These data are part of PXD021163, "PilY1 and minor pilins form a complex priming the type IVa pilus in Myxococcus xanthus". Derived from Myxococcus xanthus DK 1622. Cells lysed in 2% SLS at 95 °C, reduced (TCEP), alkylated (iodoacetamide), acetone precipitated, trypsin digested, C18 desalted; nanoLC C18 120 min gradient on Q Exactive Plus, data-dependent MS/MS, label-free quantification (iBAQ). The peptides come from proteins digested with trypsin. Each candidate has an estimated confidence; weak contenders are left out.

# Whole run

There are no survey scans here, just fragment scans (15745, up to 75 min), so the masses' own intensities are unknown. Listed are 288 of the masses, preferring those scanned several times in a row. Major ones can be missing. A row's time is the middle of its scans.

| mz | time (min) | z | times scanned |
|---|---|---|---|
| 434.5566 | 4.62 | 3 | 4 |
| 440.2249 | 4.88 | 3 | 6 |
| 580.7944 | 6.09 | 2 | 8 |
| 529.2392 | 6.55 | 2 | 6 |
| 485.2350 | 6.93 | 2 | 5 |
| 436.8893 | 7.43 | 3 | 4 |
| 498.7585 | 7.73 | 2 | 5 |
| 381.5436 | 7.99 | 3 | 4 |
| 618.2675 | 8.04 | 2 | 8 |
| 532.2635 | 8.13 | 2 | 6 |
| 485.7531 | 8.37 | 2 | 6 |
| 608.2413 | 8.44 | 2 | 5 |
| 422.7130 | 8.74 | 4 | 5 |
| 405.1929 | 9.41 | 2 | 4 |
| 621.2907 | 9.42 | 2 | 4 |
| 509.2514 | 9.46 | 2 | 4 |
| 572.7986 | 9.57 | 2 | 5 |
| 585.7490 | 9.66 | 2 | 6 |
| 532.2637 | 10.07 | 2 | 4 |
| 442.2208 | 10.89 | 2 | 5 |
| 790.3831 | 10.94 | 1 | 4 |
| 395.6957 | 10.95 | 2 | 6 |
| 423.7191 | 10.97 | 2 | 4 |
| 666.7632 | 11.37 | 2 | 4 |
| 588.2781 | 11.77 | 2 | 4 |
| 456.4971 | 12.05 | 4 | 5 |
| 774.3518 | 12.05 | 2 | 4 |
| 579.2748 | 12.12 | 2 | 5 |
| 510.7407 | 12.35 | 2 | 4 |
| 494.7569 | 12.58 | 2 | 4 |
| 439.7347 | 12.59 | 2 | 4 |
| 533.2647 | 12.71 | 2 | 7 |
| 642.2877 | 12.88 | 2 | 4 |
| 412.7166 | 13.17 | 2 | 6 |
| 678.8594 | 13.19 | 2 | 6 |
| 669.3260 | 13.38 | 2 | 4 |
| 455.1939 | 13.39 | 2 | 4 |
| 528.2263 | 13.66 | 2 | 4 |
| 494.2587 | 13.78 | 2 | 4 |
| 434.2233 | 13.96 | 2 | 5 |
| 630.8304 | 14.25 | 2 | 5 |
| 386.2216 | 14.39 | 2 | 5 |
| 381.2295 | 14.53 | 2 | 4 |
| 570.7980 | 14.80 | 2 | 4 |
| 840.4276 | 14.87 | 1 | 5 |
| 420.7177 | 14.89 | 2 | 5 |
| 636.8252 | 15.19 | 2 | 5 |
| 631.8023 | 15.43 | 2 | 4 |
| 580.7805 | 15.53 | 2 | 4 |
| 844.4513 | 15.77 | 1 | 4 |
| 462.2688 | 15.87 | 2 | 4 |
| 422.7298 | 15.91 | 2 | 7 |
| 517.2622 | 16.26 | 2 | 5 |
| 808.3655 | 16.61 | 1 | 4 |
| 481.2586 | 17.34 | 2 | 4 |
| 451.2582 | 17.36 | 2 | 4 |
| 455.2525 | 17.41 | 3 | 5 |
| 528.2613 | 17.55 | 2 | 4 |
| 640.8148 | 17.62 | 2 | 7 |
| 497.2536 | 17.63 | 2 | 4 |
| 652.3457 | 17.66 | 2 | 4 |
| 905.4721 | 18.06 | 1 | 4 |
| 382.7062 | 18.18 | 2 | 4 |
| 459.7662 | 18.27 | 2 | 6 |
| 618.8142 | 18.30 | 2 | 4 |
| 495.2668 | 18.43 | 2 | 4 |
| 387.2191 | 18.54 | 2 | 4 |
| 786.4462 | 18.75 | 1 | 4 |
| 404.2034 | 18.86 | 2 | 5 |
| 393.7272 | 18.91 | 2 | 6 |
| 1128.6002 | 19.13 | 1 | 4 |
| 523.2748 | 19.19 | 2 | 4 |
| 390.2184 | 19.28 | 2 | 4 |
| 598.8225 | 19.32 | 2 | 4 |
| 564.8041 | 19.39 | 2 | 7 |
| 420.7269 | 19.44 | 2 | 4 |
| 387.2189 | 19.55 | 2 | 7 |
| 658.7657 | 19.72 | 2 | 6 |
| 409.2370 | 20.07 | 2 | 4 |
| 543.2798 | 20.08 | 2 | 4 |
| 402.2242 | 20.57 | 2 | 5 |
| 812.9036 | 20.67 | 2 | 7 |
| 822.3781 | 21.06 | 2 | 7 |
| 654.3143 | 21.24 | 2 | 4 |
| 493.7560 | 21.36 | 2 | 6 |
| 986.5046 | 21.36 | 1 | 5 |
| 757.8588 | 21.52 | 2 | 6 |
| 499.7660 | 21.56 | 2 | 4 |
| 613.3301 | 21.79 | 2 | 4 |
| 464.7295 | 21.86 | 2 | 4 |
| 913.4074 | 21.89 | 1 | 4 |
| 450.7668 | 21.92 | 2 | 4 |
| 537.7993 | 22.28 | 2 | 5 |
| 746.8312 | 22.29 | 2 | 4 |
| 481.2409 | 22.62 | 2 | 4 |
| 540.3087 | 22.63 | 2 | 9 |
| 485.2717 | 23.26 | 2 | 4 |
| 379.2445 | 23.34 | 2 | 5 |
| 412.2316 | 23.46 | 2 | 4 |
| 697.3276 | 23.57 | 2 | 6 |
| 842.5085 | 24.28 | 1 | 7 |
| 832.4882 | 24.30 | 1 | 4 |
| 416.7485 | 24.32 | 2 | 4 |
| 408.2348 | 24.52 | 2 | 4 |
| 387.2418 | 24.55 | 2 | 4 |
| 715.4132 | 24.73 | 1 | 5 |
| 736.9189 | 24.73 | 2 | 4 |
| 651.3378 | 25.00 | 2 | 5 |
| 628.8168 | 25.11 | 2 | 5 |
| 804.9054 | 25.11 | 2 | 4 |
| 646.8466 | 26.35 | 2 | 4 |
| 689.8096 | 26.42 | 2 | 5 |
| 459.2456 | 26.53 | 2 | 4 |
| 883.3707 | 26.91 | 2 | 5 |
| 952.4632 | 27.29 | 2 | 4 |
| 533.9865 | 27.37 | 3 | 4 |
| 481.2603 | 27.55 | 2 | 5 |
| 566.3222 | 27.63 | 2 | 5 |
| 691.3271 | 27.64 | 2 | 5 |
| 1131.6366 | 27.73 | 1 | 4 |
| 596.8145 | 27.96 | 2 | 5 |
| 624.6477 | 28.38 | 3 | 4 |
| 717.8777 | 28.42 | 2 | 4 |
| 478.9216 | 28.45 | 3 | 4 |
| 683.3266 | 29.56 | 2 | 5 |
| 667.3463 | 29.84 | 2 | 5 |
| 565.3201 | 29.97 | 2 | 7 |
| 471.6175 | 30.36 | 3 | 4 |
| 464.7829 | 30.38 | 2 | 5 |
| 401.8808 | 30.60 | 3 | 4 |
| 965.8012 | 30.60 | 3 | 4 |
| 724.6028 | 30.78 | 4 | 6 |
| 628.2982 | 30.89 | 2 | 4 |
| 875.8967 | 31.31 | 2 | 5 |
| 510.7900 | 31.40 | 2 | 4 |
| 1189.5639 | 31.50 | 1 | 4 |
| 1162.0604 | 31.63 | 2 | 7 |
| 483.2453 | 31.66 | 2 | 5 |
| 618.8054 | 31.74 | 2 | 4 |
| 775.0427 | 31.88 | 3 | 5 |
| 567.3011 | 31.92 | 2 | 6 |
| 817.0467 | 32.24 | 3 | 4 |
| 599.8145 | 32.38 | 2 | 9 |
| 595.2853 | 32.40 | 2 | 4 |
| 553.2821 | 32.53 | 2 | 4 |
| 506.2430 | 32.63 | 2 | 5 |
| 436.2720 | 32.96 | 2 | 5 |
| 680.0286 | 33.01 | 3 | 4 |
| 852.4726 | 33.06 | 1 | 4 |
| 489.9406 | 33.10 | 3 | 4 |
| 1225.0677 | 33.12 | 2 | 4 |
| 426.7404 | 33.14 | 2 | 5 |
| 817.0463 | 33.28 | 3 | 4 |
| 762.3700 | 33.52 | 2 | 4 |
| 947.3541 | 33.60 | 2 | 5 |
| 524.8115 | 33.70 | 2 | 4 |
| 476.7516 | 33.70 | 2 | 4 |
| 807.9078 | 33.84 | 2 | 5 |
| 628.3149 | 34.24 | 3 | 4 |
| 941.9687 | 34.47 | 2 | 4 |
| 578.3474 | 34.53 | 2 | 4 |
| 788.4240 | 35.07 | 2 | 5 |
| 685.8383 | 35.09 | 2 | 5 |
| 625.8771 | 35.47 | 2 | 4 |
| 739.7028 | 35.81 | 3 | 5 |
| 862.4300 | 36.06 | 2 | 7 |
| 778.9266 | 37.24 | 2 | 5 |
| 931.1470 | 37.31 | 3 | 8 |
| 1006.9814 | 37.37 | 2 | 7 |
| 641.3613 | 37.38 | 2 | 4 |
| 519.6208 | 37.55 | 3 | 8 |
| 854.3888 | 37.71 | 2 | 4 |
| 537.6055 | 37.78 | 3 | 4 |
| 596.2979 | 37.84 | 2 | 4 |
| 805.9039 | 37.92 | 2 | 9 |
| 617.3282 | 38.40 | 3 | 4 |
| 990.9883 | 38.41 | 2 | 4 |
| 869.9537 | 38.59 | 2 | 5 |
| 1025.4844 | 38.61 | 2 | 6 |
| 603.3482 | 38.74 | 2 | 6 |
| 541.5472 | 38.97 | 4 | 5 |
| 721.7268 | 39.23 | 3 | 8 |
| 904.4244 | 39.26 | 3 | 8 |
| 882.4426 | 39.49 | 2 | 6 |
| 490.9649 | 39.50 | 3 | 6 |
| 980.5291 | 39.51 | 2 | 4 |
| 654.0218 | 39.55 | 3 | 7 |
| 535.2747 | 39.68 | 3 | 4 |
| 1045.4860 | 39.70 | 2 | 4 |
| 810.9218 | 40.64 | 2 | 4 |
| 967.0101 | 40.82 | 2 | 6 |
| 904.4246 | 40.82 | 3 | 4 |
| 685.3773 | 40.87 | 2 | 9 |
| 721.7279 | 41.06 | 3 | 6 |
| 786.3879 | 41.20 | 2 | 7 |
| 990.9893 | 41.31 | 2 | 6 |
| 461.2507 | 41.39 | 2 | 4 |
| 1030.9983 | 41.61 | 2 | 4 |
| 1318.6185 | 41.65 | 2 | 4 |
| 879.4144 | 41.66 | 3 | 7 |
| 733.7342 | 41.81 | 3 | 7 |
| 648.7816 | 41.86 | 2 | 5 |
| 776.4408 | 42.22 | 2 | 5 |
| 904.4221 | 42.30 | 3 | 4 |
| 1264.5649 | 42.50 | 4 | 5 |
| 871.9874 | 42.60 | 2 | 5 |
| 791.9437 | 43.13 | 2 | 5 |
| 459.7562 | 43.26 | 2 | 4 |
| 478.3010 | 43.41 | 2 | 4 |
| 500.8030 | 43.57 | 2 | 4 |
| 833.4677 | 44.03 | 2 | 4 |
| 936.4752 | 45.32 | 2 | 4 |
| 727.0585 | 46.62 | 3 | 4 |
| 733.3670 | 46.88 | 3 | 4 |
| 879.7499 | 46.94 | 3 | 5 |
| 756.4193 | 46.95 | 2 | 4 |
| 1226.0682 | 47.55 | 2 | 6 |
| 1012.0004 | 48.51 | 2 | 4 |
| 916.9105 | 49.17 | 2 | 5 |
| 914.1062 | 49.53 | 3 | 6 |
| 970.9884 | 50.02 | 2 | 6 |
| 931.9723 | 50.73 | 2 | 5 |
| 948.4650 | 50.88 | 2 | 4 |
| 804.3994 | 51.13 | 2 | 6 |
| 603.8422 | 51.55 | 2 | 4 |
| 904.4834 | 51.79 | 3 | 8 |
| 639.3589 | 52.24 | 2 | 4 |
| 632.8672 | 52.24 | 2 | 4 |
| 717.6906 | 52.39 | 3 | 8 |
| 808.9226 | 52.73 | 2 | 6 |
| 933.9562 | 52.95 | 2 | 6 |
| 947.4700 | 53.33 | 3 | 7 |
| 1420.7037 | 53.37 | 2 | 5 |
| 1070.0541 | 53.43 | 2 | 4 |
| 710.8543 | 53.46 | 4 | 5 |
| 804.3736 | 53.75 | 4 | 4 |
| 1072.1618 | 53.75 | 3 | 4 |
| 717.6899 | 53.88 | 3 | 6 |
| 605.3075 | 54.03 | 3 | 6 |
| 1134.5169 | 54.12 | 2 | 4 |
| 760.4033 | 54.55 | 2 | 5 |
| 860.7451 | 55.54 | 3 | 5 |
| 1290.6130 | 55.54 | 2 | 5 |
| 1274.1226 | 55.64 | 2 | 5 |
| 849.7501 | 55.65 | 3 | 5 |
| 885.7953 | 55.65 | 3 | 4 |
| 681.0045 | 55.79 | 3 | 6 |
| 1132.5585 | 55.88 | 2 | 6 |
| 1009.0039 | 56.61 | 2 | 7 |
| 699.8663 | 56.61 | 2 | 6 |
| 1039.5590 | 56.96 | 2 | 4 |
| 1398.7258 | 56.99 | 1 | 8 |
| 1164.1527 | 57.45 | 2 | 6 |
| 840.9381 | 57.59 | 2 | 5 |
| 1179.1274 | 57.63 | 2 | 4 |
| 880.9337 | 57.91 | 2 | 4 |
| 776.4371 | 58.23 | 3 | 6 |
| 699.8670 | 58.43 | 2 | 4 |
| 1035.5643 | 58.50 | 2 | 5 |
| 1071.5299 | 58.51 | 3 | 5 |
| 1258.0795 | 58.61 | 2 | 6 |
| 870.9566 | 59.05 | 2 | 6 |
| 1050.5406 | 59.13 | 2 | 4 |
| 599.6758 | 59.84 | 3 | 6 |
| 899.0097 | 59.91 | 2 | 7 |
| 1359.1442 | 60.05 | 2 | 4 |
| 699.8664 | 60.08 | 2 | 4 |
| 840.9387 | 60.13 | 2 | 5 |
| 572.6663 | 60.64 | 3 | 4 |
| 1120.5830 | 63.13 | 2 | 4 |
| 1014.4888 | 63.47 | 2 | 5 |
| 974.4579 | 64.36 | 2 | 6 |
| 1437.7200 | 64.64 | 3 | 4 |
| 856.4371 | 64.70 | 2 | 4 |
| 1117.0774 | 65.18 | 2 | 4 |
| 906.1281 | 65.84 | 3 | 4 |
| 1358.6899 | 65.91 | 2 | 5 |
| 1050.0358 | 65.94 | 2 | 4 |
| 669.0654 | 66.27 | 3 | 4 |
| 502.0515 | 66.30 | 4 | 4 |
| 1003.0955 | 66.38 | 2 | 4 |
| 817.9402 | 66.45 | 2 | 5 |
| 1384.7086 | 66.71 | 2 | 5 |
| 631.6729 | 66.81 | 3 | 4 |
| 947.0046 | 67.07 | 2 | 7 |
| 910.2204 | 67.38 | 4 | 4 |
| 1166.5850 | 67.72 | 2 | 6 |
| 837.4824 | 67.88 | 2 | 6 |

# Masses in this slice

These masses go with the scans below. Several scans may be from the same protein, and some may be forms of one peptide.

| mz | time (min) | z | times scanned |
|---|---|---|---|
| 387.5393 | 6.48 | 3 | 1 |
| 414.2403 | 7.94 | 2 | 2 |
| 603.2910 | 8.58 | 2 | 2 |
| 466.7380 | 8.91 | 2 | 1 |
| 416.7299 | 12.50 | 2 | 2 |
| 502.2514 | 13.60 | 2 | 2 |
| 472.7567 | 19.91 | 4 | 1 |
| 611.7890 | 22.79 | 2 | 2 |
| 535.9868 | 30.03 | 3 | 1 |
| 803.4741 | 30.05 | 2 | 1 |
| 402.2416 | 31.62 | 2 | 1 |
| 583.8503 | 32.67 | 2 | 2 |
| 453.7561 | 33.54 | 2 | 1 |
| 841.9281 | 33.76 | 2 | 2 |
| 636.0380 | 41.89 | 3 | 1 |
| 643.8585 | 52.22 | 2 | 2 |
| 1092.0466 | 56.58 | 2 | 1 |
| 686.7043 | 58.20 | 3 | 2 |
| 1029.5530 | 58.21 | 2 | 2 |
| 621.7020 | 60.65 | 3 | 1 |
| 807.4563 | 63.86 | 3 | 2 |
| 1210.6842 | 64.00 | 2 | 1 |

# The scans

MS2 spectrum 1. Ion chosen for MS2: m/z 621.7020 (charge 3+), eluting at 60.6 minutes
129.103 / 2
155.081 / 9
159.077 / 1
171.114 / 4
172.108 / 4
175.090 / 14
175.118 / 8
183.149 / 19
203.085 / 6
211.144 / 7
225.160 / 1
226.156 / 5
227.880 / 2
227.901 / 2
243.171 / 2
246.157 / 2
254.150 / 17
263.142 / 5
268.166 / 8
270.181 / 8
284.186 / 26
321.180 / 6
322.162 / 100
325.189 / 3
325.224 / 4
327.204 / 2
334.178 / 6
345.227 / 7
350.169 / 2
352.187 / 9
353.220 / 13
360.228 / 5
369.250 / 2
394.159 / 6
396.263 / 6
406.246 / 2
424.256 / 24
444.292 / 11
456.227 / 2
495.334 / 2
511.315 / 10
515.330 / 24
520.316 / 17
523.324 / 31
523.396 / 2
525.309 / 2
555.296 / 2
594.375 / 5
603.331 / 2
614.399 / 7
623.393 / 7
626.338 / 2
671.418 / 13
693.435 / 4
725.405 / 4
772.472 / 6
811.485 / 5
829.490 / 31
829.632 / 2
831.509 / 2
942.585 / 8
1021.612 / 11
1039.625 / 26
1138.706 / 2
Plausible peptides: {"AMPGVVAVVPLGTGVAVVAR": "99%"}
Protein: Isoquinoline 1-oxidoreductase, beta subunit (iorB, Q1DBH1)
Fragment matches:
a2: 175.090
y1: 175.118
b2: 203.085
y2: 246.157
internal-PGV: 254.150
internal-PLG: 268.166
internal-VVA: 270.181
internal-GVVA: 327.204
y3: 345.227
internal-PGVV: 353.220
internal-VVAV: 369.250
y9-H2O++: 406.246
internal-PGVVA: 424.256
y4: 444.292
b5: 456.227
y11-H2O++: 511.315
y5: 515.330
y11++: 520.316
internal-PGVVAV: 523.324
b6: 555.296
y6: 614.399
b7: 626.338
y7: 671.418
b8: 725.405
y8: 772.472
y9-H2O: 811.485
y9: 829.490
y10: 942.585
y11-H2O: 1021.612
y11: 1039.625
y12: 1138.706

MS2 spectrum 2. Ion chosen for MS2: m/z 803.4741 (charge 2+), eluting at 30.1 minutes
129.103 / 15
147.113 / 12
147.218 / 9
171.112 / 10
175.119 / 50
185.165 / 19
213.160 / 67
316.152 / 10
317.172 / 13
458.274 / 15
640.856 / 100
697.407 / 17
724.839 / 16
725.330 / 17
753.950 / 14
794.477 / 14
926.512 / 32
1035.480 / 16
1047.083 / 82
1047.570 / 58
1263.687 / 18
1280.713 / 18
Plausible peptides: {"VLLPAVSSQPRPVSR": "90%"}
Protein: Isoquinoline 1-oxidoreductase, beta subunit (iorB, Q1DBH1)
Fragment matches:
internal-AV: 171.112
y1: 175.119
a2: 185.165
b2: 213.160
y4: 458.274
y12++: 640.856
y13++: 697.407
y14++: 753.950
p-H2O++: 794.477
y8: 926.512
y12-NH3: 1263.687
y12: 1280.713

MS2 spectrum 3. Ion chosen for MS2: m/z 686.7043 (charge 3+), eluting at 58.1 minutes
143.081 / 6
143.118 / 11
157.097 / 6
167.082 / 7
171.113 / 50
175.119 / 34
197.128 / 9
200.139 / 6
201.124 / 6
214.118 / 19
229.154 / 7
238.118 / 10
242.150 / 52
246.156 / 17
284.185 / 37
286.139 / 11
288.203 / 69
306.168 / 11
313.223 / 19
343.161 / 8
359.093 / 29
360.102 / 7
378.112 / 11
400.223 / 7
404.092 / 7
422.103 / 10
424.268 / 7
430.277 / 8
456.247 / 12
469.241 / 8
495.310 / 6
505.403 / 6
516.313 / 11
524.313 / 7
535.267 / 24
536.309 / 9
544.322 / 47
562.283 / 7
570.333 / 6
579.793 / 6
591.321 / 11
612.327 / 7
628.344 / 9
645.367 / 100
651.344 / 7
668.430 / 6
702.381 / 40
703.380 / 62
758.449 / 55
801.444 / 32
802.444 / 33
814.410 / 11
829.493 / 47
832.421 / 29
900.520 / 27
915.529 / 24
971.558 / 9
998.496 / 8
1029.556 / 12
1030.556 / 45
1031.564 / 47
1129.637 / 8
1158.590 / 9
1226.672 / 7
Plausible peptides: {"VGGVGELGYPSAAAALTNAIAR": "99%"}
Protein: Isoquinoline 1-oxidoreductase, beta subunit (iorB, Q1DBH1)
Fragment matches:
b2: 157.097
y1: 175.119
b3: 214.118
y2: 246.156
internal-VGE: 286.139
internal-GVGE: 343.161
y4: 430.277
internal-PSAAAA: 469.241
y5: 544.322
b7: 612.327
y6-NH3: 628.344
y6: 645.367
b8-H2O: 651.344
y7: 758.449
b9-H2O: 814.410
y8: 829.493
b9: 832.421
y9: 900.520
y10: 971.558
b11-H2O: 998.496
p++: 1029.556
y12: 1129.637
b13: 1158.590
y13: 1226.672

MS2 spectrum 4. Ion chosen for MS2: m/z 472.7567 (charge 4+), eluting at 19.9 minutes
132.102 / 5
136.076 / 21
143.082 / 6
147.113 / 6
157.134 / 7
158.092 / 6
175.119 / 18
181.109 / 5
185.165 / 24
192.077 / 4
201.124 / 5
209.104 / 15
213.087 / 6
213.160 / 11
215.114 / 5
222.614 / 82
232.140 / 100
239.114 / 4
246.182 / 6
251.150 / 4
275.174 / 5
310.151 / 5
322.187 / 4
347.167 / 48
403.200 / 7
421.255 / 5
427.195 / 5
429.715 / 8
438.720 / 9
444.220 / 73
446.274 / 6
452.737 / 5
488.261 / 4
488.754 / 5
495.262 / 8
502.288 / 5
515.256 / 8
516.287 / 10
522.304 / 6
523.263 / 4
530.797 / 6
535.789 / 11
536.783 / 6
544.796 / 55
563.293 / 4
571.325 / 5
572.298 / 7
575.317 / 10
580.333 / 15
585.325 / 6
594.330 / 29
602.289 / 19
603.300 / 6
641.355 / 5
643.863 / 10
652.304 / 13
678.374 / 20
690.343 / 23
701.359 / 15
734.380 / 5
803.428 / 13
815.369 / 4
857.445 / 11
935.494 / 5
Plausible peptides: {"VLAHTLATSHGVVSAPDGR": "99%"}
Protein: Isoquinoline 1-oxidoreductase, beta subunit (iorB, Q1DBH1)
Fragment matches:
y1-NH3: 158.092
y1: 175.119
internal-AH-CO: 181.109
a2: 185.165
internal-AH: 209.104
internal-PD: 213.087
b2: 213.160
y2-NH3: 215.114
y4++: 222.614
y2: 232.140
internal-HT: 239.114
internal-AHT: 310.151
internal-LAH: 322.187
y3: 347.167
b4: 421.255
y4-NH3: 427.195
y4: 444.220
y10-H2O++: 488.754
y5: 515.256
b10++: 516.287
b5: 522.304
b11-H2O++: 535.789
b11++: 544.796
b12-H2O++: 585.325
b12++: 594.330
y6: 602.289
b13++: 643.863
b14-H2O++: 678.374
y7: 701.359
y15++: 734.380
y9: 857.445

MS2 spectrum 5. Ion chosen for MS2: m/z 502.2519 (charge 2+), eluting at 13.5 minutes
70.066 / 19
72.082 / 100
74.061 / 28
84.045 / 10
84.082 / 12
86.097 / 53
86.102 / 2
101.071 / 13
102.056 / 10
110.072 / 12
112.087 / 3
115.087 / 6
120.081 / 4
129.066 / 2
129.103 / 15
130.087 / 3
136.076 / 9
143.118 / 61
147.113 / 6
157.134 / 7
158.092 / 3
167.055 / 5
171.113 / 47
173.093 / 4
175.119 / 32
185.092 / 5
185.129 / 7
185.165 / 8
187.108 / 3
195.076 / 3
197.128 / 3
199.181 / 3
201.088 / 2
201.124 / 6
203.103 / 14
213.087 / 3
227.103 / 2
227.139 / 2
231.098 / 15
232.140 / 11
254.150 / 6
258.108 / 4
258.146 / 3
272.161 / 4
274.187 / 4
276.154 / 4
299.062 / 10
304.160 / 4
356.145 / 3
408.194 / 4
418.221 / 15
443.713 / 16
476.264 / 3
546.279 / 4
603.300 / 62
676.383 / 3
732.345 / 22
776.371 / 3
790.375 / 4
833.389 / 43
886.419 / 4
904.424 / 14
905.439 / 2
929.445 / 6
Plausible peptides: {"VATEGQWGR": "99%"}
Protein: Isoquinoline 1-oxidoreductase, beta subunit (iorB, Q1DBH1)
Fragment matches:
immonium V: 72.082
immonium T: 74.061
immonium E-H2O: 84.045
immonium Q: 101.071
immonium E: 102.056
immonium R-NH3: 112.087
a2: 143.118
y1-NH3: 158.092
b2: 171.113
internal-AT: 173.093
y1: 175.119
internal-TE-CO: 203.103
internal-TE-H2O: 213.087
internal-TE: 231.098
y2: 232.140
b3-H2O: 254.150
b3: 272.161
y7-H2O++: 408.194
y3: 418.221
y8-H2O++: 443.713
y4: 546.279
y5: 603.300
y6: 732.345
y7: 833.389
y8-H2O: 886.419
y8: 904.424

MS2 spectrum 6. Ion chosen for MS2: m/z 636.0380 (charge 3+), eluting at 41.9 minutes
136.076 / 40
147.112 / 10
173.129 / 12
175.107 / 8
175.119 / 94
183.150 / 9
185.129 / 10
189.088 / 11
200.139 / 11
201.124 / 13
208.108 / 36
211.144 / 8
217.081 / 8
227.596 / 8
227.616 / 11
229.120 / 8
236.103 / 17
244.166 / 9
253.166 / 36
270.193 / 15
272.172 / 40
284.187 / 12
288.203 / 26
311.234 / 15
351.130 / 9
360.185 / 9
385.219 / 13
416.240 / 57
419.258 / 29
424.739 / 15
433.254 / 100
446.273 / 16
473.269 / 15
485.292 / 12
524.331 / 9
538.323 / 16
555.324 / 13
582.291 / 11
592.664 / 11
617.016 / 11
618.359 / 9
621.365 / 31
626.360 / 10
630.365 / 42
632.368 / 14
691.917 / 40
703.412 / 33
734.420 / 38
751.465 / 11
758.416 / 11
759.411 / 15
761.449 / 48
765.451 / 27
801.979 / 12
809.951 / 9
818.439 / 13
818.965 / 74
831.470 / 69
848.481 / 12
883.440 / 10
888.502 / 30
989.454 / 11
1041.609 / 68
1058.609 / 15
Plausible peptides: {"LRDGIGPRPLPPLFTTR": "99%"}
Protein: Isoquinoline 1-oxidoreductase, beta subunit (iorB, Q1DBH1)
Fragment matches:
y1: 175.119
internal-PL-CO: 183.150
internal-PL: 211.144
b2-NH3: 253.166
b2: 270.193
y3-NH3: 360.185
b3: 385.219
y7++: 416.240
b8-NH3++: 424.739
b8++: 433.254
b9-NH3++: 473.269
b10++: 538.323
b5: 555.324
p-NH3+++: 630.365
b13++: 691.917
y6: 734.420
y14++: 761.449
b14++: 765.451
y15-H2O++: 809.951
y15++: 818.965
y7: 831.470
b8-NH3: 848.481
y16-NH3++: 888.502
y9: 1041.609
b10-NH3: 1058.609

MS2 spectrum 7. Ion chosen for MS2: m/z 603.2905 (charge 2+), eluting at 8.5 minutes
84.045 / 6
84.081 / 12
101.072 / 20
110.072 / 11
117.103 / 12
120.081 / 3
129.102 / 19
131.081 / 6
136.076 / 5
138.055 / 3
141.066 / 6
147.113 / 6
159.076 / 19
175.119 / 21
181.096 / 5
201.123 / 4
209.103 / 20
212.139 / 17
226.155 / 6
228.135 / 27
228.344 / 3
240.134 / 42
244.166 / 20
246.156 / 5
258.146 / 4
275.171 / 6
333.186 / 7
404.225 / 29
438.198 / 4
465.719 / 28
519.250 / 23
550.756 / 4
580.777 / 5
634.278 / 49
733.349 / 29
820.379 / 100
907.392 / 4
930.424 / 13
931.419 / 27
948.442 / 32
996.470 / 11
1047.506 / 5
Plausible peptides: {"GTVQSVDDASAR": "99%"}
Protein: Isoquinoline 1-oxidoreductase, beta subunit (iorB, Q1DBH1)
Fragment matches:
immonium Q-NH3: 84.045
immonium Q: 101.072
a2: 131.081
b2-H2O: 141.066
b2: 159.076
y1: 175.119
internal-TV: 201.123
internal-VQ: 228.135
b3-H2O: 240.134
y2: 246.156
b3: 258.146
y3: 333.186
y4: 404.225
y9-H2O++: 465.719
y5: 519.250
y6: 634.278
y7: 733.349
y8: 820.379
y9-H2O: 930.424
y9-NH3: 931.419
y9: 948.442
y10: 1047.506

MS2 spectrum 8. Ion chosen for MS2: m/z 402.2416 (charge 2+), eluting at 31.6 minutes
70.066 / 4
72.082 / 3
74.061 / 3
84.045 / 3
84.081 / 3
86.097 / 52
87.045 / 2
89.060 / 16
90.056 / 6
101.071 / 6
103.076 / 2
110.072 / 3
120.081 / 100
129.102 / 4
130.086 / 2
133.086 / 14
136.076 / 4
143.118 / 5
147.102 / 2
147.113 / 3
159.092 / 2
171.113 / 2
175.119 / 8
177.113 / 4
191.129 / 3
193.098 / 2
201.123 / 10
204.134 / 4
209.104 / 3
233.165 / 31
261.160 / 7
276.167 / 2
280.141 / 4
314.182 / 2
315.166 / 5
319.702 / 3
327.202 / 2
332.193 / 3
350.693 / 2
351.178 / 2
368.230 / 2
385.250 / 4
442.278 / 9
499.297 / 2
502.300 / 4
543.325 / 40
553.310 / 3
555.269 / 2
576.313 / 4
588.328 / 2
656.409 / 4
Plausible peptides: {"FLTGPLR": "98%"}
Protein: Isoquinoline 1-oxidoreductase, beta subunit (iorB, Q1DBH1)
Fragment matches:
immonium P: 70.066
immonium T: 74.061
immonium L/I: 86.097
immonium F: 120.081
y1: 175.119
a2: 233.165
b2: 261.160
y6-H2O++: 319.702
y3-NH3: 368.230
y4: 442.278
y5: 543.325
y6: 656.409

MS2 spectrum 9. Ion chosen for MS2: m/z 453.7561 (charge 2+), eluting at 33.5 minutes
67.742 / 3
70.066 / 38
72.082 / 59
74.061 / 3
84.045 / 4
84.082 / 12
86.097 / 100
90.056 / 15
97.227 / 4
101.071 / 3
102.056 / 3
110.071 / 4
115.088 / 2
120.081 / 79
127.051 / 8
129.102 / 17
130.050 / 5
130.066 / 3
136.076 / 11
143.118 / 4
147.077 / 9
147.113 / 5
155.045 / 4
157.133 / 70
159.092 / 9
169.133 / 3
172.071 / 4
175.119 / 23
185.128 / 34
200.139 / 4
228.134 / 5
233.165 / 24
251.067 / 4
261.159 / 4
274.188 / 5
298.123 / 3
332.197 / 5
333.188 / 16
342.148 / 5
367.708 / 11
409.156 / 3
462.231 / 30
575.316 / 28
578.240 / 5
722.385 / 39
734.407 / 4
Plausible peptides: {"ALFLEASR": "99%"}
Protein: Lipoprotein (MXAN_4831, Q1D2Y1)
Fragment matches:
immonium E-H2O: 84.045
immonium L/I: 86.097
immonium E: 102.056
immonium F: 120.081
a2: 157.133
y1: 175.119
b2: 185.128
internal-LF-CO: 233.165
internal-LF: 261.159
b3: 332.197
y3: 333.188
y4: 462.231
y5: 575.316
y6: 722.385

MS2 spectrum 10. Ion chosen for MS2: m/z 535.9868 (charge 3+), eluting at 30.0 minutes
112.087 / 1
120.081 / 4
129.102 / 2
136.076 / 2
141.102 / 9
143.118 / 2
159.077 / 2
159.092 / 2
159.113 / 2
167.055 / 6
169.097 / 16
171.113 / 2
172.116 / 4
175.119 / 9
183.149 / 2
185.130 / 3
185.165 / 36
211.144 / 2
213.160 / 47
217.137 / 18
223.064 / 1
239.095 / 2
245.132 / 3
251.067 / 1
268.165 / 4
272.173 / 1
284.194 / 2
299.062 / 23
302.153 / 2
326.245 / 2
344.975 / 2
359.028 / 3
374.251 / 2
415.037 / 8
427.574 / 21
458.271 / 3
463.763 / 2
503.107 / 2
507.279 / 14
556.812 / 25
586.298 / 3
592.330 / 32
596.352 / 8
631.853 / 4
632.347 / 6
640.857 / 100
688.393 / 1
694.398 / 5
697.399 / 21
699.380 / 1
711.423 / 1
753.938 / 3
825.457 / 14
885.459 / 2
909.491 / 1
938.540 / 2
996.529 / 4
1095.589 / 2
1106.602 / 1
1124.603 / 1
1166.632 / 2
The same neutral mass as scan 2, in a different charge state and at about the same time. The peaks in common include that scan's b2, y1, y4, y12++, y13++ and y14++.
Plausible peptides: {"VLLPAVSSQPRPVSR": "99%"}
Protein: Isoquinoline 1-oxidoreductase, beta subunit (iorB, Q1DBH1)
Fragment matches:
immonium R-NH3: 112.087
internal-PA-CO: 141.102
internal-AV-CO: 143.118
internal-PA: 169.097
internal-AV: 171.113
y1: 175.119
internal-LP-CO: 183.149
a2: 185.165
internal-LP: 211.144
b2: 213.160
internal-PAV: 268.165
b3: 326.245
y12+++: 427.574
y4: 458.271
y8++: 463.763
y9++: 507.279
y10++: 556.812
y11++: 592.330
y12-H2O++: 631.853
y12-NH3++: 632.347
y12++: 640.857
y13-H2O++: 688.393
y6-NH3: 694.398
y13++: 697.399
y6: 711.423
y14++: 753.938
y8-NH3: 909.491
y9-NH3: 996.529
y10-NH3: 1095.589
y11-NH3: 1166.632

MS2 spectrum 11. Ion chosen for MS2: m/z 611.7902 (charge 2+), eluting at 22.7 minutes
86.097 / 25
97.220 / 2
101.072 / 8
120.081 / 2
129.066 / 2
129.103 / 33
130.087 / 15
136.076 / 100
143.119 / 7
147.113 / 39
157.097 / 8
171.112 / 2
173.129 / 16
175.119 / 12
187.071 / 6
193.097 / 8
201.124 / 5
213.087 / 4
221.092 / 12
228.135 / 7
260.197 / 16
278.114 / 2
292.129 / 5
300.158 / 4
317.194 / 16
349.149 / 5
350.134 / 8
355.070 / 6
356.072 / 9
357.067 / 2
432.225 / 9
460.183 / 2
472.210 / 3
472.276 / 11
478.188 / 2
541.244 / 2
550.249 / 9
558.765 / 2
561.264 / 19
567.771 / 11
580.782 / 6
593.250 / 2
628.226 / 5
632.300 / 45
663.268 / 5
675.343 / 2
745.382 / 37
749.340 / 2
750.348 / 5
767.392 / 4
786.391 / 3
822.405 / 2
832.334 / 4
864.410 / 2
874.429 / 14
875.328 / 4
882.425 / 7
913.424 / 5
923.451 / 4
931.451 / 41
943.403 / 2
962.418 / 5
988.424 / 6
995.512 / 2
Plausible peptides: {"AGYGELAEDAAR": "99%"}
Protein: Isoquinoline 1-oxidoreductase, beta subunit (iorB, Q1DBH1)
Fragment matches:
immonium L/I: 86.097
a2: 101.072
b2: 129.066
immonium Y: 136.076
y1: 175.119
internal-GE: 187.071
internal-GY-CO: 193.097
internal-GY: 221.092
internal-GYG: 278.114
b3: 292.129
internal-GEL: 300.158
y3: 317.194
b4: 349.149
internal-YGE: 350.134
y4: 432.225
b5-H2O: 460.183
b5: 478.188
y5: 561.264
y6: 632.300
y7: 745.382
y8: 874.429
y9: 931.451

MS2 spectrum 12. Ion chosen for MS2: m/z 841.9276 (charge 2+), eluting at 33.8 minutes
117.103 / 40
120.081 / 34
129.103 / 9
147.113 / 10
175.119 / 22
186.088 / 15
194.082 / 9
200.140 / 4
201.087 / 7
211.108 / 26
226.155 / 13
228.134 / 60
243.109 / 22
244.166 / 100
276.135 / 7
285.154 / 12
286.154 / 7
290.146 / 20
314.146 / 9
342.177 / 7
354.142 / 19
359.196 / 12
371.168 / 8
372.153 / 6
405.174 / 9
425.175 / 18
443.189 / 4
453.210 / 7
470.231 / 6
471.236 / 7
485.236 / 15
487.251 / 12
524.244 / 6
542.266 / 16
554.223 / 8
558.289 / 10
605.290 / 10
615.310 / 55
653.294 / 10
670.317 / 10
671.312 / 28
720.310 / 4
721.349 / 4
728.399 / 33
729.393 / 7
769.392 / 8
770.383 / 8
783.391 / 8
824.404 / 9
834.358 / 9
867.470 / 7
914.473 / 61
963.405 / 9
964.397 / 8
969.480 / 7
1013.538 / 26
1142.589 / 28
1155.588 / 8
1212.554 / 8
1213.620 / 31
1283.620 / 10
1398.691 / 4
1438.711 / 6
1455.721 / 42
Plausible peptides: {"VQGGQAEVWLGAQDPK": "99%"}
Protein: Isoquinoline 1-oxidoreductase, beta subunit (iorB, Q1DBH1)
Fragment matches:
y1-H2O: 129.103
y1: 147.113
internal-QG: 186.088
a2: 200.140
internal-AE: 201.087
b2-NH3: 211.108
y2-H2O: 226.155
b2: 228.134
internal-QGG: 243.109
y2: 244.166
b3: 285.154
internal-VW: 286.154
internal-GGQA: 314.146
b4: 342.177
y3: 359.196
internal-QGGQ: 371.168
internal-GAQD: 372.153
b5-NH3: 453.210
b5: 470.231
y4: 487.251
b6-NH3: 524.244
y5: 558.289
y6: 615.310
b7-NH3: 653.294
b7: 670.317
y7: 728.399
y15-H2O++: 783.391
y8: 914.473
y9: 1013.538
y10: 1142.589
y11: 1213.620
y13: 1398.691
y14: 1455.721

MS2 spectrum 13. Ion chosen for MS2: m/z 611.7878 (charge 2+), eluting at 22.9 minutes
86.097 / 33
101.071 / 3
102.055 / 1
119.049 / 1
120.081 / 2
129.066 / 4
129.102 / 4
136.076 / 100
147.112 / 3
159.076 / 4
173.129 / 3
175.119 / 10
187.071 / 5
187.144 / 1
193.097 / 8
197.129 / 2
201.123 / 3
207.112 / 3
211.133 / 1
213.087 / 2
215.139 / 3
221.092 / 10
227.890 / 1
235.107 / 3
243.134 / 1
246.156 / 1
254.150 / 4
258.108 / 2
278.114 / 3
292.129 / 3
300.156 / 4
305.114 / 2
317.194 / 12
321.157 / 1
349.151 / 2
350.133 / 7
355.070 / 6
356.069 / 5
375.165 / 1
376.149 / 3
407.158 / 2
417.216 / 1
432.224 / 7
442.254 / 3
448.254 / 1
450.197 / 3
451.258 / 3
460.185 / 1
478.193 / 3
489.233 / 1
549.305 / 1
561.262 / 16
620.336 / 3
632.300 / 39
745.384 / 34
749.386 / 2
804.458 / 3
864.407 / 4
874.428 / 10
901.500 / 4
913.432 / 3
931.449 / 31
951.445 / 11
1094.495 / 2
Same precursor as scan 11 and at about the same time. Shared peaks include scan 11's y1, y3, y4, y5, y6, y7, y8 and y9.
Plausible peptides: {"AGYGELAEDAAR": "99%"}
Protein: Isoquinoline 1-oxidoreductase, beta subunit (iorB, Q1DBH1)
Fragment matches:
immonium L/I: 86.097
a2: 101.071
immonium E: 102.055
b2: 129.066
immonium Y: 136.076
internal-GE-CO: 159.076
y1: 175.119
internal-GE: 187.071
internal-GY-CO: 193.097
internal-EL-CO: 215.139
internal-GY: 221.092
internal-EL: 243.134
y2: 246.156
internal-DAA: 258.108
internal-GYG: 278.114
b3: 292.129
internal-GEL: 300.156
y3: 317.194
a4: 321.157
b4: 349.151
internal-YGE: 350.133
internal-GYGE: 407.158
y4: 432.224
a5: 450.197
b5-H2O: 460.185
b5: 478.193
y5: 561.262
y6: 632.300
y7: 745.384
y8: 874.428
y9-H2O: 913.432
y9: 931.449

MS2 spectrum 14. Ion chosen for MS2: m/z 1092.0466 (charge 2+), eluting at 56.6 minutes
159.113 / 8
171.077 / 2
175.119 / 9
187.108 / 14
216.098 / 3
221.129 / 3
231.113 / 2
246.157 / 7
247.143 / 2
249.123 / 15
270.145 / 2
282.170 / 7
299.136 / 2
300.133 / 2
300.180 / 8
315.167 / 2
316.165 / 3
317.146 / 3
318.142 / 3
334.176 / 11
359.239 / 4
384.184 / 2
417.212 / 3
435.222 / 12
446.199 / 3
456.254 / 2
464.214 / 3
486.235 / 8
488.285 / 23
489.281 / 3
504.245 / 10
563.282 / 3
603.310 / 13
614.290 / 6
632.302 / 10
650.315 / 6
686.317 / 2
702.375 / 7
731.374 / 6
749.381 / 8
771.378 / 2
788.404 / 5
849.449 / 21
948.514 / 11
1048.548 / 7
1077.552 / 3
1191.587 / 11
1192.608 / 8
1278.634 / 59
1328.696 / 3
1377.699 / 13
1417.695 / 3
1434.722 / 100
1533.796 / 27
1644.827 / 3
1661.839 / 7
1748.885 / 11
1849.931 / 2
Plausible peptides: {"SVFTSQVGVSNEVFVDELAR": "90%"}
Protein: Isoquinoline 1-oxidoreductase, beta subunit (iorB, Q1DBH1)
Fragment matches:
a2: 159.113
y1: 175.119
b2: 187.108
internal-SQ: 216.098
internal-FT-CO: 221.129
internal-FT-H2O: 231.113
y2: 246.157
internal-VF: 247.143
internal-FT: 249.123
internal-TSQ-H2O: 299.136
internal-SQV: 315.167
b3-H2O: 316.165
internal-TSQ: 317.146
b3: 334.176
y3: 359.239
b4-H2O: 417.212
b4: 435.222
internal-FTSQ: 464.214
y4: 488.285
b5-H2O: 504.245
y5: 603.310
b6-H2O: 632.302
b6: 650.315
y6: 702.375
b7-H2O: 731.374
b7: 749.381
b8-H2O: 788.404
y7: 849.449
y8: 948.514
y19++: 1048.548
y9: 1077.552
y10: 1191.587
y11: 1278.634
y12: 1377.699
y13-NH3: 1417.695
y13: 1434.722
y14: 1533.796
y15-NH3: 1644.827
y15: 1661.839
y16: 1748.885
y17: 1849.931

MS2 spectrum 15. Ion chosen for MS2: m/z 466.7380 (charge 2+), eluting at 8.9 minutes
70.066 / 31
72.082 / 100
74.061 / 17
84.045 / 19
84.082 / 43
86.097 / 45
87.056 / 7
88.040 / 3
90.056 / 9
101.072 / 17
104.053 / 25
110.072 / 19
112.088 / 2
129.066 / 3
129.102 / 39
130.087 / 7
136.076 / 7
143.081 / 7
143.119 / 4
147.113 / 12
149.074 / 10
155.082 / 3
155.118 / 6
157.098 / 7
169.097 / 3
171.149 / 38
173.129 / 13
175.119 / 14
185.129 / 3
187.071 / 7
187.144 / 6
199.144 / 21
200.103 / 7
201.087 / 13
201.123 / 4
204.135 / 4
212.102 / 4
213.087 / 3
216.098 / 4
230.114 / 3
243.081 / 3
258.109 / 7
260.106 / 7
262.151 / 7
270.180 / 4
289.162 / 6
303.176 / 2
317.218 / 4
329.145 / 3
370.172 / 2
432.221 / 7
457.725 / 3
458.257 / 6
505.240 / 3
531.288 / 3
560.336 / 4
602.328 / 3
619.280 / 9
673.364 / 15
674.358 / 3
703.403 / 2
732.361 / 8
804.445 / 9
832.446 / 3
Plausible peptides: {"MQAAVEAGR": "90%"}
Protein: Ferrichrome ABC transporter substrate-binding protein (MXAN_0868, Q1DDZ4)
Fragment matches:
immonium V: 72.082
immonium E-H2O: 84.045
immonium Q: 101.072
immonium M: 104.053
immonium R-NH3: 112.088
y1: 175.119
b2-NH3: 243.081
internal-EAG: 258.109
b2: 260.106
y3: 303.176
y4: 432.221
p-H2O++: 457.725
y5: 531.288
y6: 602.328
y7: 673.364

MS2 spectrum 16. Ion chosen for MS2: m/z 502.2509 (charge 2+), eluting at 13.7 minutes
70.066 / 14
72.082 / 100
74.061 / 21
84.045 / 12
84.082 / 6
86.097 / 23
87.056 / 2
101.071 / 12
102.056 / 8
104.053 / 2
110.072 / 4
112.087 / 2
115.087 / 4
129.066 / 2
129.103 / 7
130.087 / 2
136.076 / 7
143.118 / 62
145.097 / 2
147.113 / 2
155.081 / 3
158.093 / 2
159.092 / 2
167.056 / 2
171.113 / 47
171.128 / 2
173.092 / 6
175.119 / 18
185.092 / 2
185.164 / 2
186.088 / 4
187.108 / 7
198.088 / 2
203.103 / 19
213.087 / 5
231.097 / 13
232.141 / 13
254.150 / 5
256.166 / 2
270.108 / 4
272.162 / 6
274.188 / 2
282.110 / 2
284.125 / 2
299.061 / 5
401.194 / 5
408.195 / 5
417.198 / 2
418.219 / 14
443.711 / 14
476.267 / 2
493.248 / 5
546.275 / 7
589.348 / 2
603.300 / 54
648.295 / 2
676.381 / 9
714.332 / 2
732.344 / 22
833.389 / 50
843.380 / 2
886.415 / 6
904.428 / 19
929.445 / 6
Same precursor as scan 5 and at about the same time. The peaks in common include that scan's y1, y2, y3, y4, y5, y6, y7 and y8.
Plausible peptides: {"VATEGQWGR": "99%"}
Protein: Isoquinoline 1-oxidoreductase, beta subunit (iorB, Q1DBH1)
Fragment matches:
immonium V: 72.082
immonium T: 74.061
immonium E-H2O: 84.045
immonium Q: 101.071
immonium E: 102.056
immonium R-NH3: 112.087
a2: 143.118
internal-AT-CO: 145.097
internal-AT-H2O: 155.081
y1-NH3: 158.093
immonium W: 159.092
b2: 171.113
internal-AT: 173.092
y1: 175.119
internal-GQ: 186.088
internal-TE-CO: 203.103
internal-TE-H2O: 213.087
internal-TE: 231.097
y2: 232.141
b3-H2O: 254.150
b3: 272.162
y3-NH3: 401.194
y7-H2O++: 408.195
y7++: 417.198
y3: 418.219
y8-H2O++: 443.711
p-H2O++: 493.248
y4: 546.275
y5: 603.300
y6-H2O: 714.332
y6: 732.344
y7: 833.389
y8-H2O: 886.415
y8: 904.428

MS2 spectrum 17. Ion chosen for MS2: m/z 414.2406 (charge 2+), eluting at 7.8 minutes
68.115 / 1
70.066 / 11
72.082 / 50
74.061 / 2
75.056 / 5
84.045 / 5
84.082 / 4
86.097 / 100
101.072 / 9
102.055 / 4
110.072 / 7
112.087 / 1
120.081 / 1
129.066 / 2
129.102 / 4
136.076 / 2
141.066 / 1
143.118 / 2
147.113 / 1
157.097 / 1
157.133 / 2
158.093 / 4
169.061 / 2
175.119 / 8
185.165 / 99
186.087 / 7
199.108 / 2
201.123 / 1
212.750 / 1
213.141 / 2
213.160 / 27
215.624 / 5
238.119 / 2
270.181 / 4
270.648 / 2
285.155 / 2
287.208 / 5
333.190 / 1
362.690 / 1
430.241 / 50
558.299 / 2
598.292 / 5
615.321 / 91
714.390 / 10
Plausible peptides: {"LVGQPTGR": "99%"}
Protein: Isoquinoline 1-oxidoreductase, beta subunit (iorB, Q1DBH1)
Fragment matches:
immonium P: 70.066
immonium V: 72.082
immonium T: 74.061
immonium Q-NH3: 84.045
immonium L/I: 86.097
immonium Q: 101.072
immonium R-NH3: 112.087
internal-VG-CO: 129.102
internal-VG: 157.097
y1-NH3: 158.093
y1: 175.119
a2: 185.165
internal-GQ: 186.087
internal-PT: 199.108
b2: 213.160
y4++: 215.624
b3: 270.181
y5-H2O++: 270.648
internal-VGQ: 285.155
y3: 333.190
y4: 430.241
y5: 558.299
y6-NH3: 598.292
y6: 615.321
y7: 714.390

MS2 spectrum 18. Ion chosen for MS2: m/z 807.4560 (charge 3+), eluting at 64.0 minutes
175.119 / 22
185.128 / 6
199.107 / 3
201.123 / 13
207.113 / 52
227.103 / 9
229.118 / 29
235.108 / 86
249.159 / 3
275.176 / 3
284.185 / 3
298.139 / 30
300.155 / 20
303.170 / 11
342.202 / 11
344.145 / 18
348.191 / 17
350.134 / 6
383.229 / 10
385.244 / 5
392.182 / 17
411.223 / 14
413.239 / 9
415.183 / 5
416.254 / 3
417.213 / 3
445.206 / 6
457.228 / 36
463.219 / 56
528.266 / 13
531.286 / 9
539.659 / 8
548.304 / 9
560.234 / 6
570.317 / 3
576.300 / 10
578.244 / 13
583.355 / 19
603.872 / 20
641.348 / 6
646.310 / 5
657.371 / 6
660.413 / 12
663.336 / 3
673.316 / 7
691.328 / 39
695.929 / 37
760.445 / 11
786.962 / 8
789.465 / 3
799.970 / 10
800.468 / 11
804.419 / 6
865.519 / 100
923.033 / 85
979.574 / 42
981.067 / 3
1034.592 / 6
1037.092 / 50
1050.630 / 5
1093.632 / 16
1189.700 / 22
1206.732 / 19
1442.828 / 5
Plausible peptides: {"YALDLDIPEALPTVVARPPTLR": "99%"}
Protein: Isoquinoline 1-oxidoreductase, beta subunit (iorB, Q1DBH1)
Fragment matches:
y1: 175.119
internal-AL: 185.128
internal-PT: 199.107
internal-TV: 201.123
a2: 207.113
internal-PE: 227.103
internal-LD: 229.118
b2: 235.108
internal-PEA: 298.139
internal-ALD: 300.155
internal-LDL: 342.202
internal-DLD: 344.145
b3: 348.191
internal-ALPT: 383.229
internal-IPEA: 411.223
internal-ALDL: 413.239
b4-H2O: 445.206
internal-LDLD: 457.228
b4: 463.219
a5: 548.304
b5: 576.300
y5: 583.355
y11++: 603.872
y12++: 660.413
a6: 663.336
b6-H2O: 673.316
b6: 691.328
y13++: 695.929
y14++: 760.445
y15-H2O++: 799.970
y15-NH3++: 800.468
b7: 804.419
y16++: 865.519
y17++: 923.033
y18++: 979.574
y19++: 1037.092
y20++: 1093.632
y11-NH3: 1189.700
y11: 1206.732

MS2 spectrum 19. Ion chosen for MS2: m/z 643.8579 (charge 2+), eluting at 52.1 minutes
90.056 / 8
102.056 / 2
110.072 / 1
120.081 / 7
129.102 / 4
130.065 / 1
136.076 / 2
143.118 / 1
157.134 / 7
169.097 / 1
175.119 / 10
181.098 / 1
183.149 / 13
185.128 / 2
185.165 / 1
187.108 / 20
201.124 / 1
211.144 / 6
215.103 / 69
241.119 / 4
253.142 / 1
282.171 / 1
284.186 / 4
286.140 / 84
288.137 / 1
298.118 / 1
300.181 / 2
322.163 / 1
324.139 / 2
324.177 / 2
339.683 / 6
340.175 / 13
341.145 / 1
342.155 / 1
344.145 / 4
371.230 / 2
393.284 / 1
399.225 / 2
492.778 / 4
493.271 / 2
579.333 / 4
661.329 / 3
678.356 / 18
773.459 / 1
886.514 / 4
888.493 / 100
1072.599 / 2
Plausible peptides: {"DVAIPIPTASFR": "90%"}
Protein: Isoquinoline 1-oxidoreductase, beta subunit (iorB, Q1DBH1)
Fragment matches:
immonium F: 120.081
internal-AI-CO: 157.134
y1: 175.119
internal-IP-CO: 183.149
internal-AI: 185.128
a2: 187.108
internal-IP: 211.144
b2: 215.103
b3: 286.140
y6++: 339.683
a4: 371.230
b4: 399.225
y9-NH3++: 492.778
y6-NH3: 661.329
y6: 678.356
y8: 888.493

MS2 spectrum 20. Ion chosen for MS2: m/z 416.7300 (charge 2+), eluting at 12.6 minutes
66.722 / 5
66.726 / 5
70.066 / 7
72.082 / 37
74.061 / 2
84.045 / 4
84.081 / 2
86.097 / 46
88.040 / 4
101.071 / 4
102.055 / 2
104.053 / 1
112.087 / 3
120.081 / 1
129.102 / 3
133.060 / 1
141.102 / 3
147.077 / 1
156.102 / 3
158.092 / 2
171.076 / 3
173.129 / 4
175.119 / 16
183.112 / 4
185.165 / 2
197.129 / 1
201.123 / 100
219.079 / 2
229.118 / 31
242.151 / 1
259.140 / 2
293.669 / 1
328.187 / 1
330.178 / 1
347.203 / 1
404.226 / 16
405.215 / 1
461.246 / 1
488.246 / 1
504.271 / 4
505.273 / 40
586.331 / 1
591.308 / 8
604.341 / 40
Plausible peptides: {"DIVTGATR": "99%"}
Protein: Isoquinoline 1-oxidoreductase, beta subunit (iorB, Q1DBH1)
Fragment matches:
immonium V: 72.082
immonium T: 74.061
immonium L/I: 86.097
a1: 88.040
immonium R-NH3: 112.087
y1-NH3: 158.092
y1: 175.119
a2: 201.123
b2: 229.118
y2-NH3: 259.140
y6-H2O++: 293.669
b3: 328.187
y3-NH3: 330.178
y3: 347.203
y4: 404.226
y5-NH3: 488.246
y5: 505.273
y6-H2O: 586.331
y6: 604.341

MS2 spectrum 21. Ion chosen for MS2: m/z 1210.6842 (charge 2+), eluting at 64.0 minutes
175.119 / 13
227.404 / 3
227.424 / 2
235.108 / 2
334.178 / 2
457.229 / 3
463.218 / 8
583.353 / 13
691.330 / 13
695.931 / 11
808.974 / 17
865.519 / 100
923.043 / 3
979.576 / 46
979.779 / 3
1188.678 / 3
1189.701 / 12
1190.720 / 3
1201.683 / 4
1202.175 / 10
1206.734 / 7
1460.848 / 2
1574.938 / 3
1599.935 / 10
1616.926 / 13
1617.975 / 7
Same neutral mass as scan 18, in a different charge state and at about the same time. Shared peaks include that scan's b4, b6, y1, y5, y11, y13++, y16++ and y18++.
Plausible peptides: {"YALDLDIPEALPTVVARPPTLR": "90%"}
Protein: Isoquinoline 1-oxidoreductase, beta subunit (iorB, Q1DBH1)
Fragment matches:
y1: 175.119
b2: 235.108
internal-LDLD: 457.229
b4: 463.218
y5: 583.353
b6: 691.330
y13++: 695.931
y15++: 808.974
y16++: 865.519
y18++: 979.576
y11-NH3: 1189.701
p-H2O++: 1201.683
p-NH3++: 1202.175
y11: 1206.734
y15-NH3: 1599.935

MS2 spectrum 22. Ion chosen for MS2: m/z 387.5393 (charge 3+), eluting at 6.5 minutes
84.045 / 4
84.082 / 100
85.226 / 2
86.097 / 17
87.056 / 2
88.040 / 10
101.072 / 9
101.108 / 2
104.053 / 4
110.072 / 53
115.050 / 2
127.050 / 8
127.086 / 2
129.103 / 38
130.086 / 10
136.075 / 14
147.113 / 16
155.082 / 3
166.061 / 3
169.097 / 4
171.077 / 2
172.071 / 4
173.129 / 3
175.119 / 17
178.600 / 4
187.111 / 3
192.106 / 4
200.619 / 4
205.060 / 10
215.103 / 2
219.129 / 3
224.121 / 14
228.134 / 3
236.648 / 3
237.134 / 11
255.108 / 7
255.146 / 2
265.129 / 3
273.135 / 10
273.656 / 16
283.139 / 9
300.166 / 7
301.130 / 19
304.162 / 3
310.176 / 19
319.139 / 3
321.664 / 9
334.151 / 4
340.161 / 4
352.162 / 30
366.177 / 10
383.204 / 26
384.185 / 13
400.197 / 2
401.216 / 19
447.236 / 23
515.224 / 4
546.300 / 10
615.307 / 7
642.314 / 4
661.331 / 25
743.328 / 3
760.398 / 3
Plausible peptides: {"KGNTVDVHYK": "99%"}
Protein: Cyclase/dehydrase (MXAN_4454, Q1D3Z8)
Fragment matches:
immonium K-NH3: 84.082
immonium N: 87.056
immonium D: 88.040
a1: 101.108
immonium H: 110.072
y1-H2O: 129.103
y1-NH3: 130.086
immonium Y: 136.075
y1: 147.113
b2-NH3: 169.097
internal-GN: 172.071
b4-H2O++: 192.106
internal-VD: 215.103
y3++: 224.121
internal-VH: 237.134
internal-HY-CO: 273.135
y4++: 273.656
b3-NH3: 283.139
b3: 300.166
internal-HY: 301.130
y2: 310.176
internal-DVH: 352.162
b4-H2O: 383.204
b4-NH3: 384.185
internal-VHY: 400.197
b4: 401.216
y3: 447.236
internal-DVHY: 515.224
y4: 546.300
b6: 615.307
y5: 661.331
y6: 760.398

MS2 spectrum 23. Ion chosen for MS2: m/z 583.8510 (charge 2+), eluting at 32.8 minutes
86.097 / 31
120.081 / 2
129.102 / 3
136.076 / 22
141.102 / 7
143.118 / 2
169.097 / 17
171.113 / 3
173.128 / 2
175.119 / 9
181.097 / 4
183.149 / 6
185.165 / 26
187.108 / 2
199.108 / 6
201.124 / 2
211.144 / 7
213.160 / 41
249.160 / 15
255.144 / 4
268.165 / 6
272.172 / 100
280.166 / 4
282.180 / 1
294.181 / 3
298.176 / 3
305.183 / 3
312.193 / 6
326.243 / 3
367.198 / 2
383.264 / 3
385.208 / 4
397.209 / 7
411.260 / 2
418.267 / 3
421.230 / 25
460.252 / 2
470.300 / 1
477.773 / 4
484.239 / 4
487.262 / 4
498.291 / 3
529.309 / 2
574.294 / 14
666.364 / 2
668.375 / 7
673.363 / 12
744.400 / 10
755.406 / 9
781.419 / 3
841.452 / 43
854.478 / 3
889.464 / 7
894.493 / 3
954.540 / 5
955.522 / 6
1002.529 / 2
Relative to scan 2, the neutral mass is about 439.25 Da lighter. Recurring here: that scan's b2 and y1. Moved by the same mass, divided by the ion's charge: scan 2's y8 to 487.262 (y4 here), y12 to 841.452 (y8 here), y12++ to 421.230 (y8++ here), y13++ to 477.773 (y9++ here).
Plausible peptides: {"VLLPAVSSQPR": "99%"}
Protein: Isoquinoline 1-oxidoreductase, beta subunit (iorB, Q1DBH1)
Fragment matches:
immonium L/I: 86.097
internal-PA-CO: 141.102
internal-AV-CO: 143.118
internal-PA: 169.097
internal-AV: 171.113
y1: 175.119
internal-LP-CO: 183.149
a2: 185.165
internal-VS: 187.108
internal-LP: 211.144
b2: 213.160
y2-NH3: 255.144
internal-PAV: 268.165
y2: 272.172
internal-LPA: 282.180
b3: 326.243
y8++: 421.230
y9++: 477.773
y4: 487.262
y5: 574.294
y6: 673.363
y7: 744.400
y8: 841.452
y9: 954.540

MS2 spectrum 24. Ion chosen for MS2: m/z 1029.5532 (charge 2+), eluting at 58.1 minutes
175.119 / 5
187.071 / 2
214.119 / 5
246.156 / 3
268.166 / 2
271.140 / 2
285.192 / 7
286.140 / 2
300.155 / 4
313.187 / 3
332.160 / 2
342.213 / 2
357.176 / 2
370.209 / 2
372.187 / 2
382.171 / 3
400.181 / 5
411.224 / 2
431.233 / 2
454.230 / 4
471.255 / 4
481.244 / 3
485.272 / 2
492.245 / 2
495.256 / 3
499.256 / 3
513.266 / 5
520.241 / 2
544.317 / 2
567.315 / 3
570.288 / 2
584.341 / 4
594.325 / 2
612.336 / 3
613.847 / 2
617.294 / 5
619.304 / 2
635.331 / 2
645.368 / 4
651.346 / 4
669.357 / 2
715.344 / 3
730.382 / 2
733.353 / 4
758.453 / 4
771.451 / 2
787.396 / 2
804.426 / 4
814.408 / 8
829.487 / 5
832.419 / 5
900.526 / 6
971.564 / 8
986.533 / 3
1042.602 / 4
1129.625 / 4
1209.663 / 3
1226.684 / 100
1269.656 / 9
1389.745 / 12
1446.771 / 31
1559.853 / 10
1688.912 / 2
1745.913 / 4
The same neutral mass as scan 3, in a different charge state and at about the same time. Recurring here: that scan's y5, y6, y7, y8, y9, y10, y12 and y13.
Plausible peptides: {"VGGVGELGYPSAAAALTNAIAR": "99%"}
Protein: Isoquinoline 1-oxidoreductase, beta subunit (iorB, Q1DBH1)
Fragment matches:
y1: 175.119
internal-GE: 187.071
b3: 214.119
y2: 246.156
internal-GGVG: 271.140
a4: 285.192
internal-VGE: 286.140
internal-GEL: 300.155
b4: 313.187
y3-NH3: 342.213
internal-GELG: 357.176
b5: 370.209
a6: 471.255
b6-H2O: 481.244
b6: 499.256
y5: 544.317
a7: 584.341
b7-H2O: 594.325
b7: 612.336
y13++: 613.847
y6: 645.368
b8-H2O: 651.346
b8: 669.357
y7: 758.453
a9: 804.426
b9-H2O: 814.408
y8: 829.487
b9: 832.419
y9: 900.526
y10: 971.564
y11: 1042.602
y12: 1129.625
y13-NH3: 1209.663
y13: 1226.684
y14: 1389.745
y15: 1446.771
y16: 1559.853
y18: 1745.913
Probable second peptide in the scan: IDFATATDLDADGVYTFPADSQAQNALVR [z=3] - b6 619.304, y7 771.451, y9 986.533, y12 1269.656

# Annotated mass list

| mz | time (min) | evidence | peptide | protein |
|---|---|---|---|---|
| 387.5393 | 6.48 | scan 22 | KGNTVDVHYK | Cyclase/dehydrase (Q1D3Z8) |
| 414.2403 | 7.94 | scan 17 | LVGQPTGR | iorB |
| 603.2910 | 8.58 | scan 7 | GTVQSVDDASAR | iorB |
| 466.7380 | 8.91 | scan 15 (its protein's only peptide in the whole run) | MQAAVEAGR | Ferrichrome ABC transporter substrate-binding protein (Q1DDZ4) (rests on one peptide) |
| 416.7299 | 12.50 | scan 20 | DIVTGATR | iorB |
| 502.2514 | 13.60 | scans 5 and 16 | VATEGQWGR | iorB |
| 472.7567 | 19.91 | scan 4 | VLAHTLATSHGVVSAPDGR | iorB |
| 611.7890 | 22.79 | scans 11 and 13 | AGYGELAEDAAR | iorB |
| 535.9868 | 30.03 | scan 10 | VLLPAVSSQPRPVSR | iorB |
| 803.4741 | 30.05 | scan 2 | VLLPAVSSQPRPVSR | iorB |
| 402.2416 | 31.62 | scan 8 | FLTGPLR | iorB |
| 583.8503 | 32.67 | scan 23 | VLLPAVSSQPR | iorB |
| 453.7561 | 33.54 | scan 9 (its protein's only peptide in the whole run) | ALFLEASR | Lipoprotein (Q1D2Y1) (rests on one peptide) |
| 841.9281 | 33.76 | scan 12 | VQGGQAEVWLGAQDPK | iorB |
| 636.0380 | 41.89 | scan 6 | LRDGIGPRPLPPLFTTR | iorB |
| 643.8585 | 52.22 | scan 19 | DVAIPIPTASFR | iorB |
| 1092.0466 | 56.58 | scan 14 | SVFTSQVGVSNEVFVDELAR | iorB |
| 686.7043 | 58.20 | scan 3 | VGGVGELGYPSAAAALTNAIAR | iorB |
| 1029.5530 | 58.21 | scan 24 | VGGVGELGYPSAAAALTNAIAR | iorB |
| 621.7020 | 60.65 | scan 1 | AMPGVVAVVPLGTGVAVVAR | iorB |
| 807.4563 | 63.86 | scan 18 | YALDLDIPEALPTVVARPPTLR | iorB |
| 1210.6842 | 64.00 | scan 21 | YALDLDIPEALPTVVARPPTLR | iorB |

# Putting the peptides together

- Scans 1, 2, 3, 4, 5, 6, 7, 8, 10, 11, 12, 13, 14, 16, 17, 18, 19, 20, 21, 23 and 24: 16 peptides of Isoquinoline 1-oxidoreductase, beta subunit (iorB, Q1DBH1). These scans cover residues 124-130, 150-168, 170-196, 199-206, 211-272, 305-321, 346-361, 505-536, 562-570 and 681-702 of its 718 residues.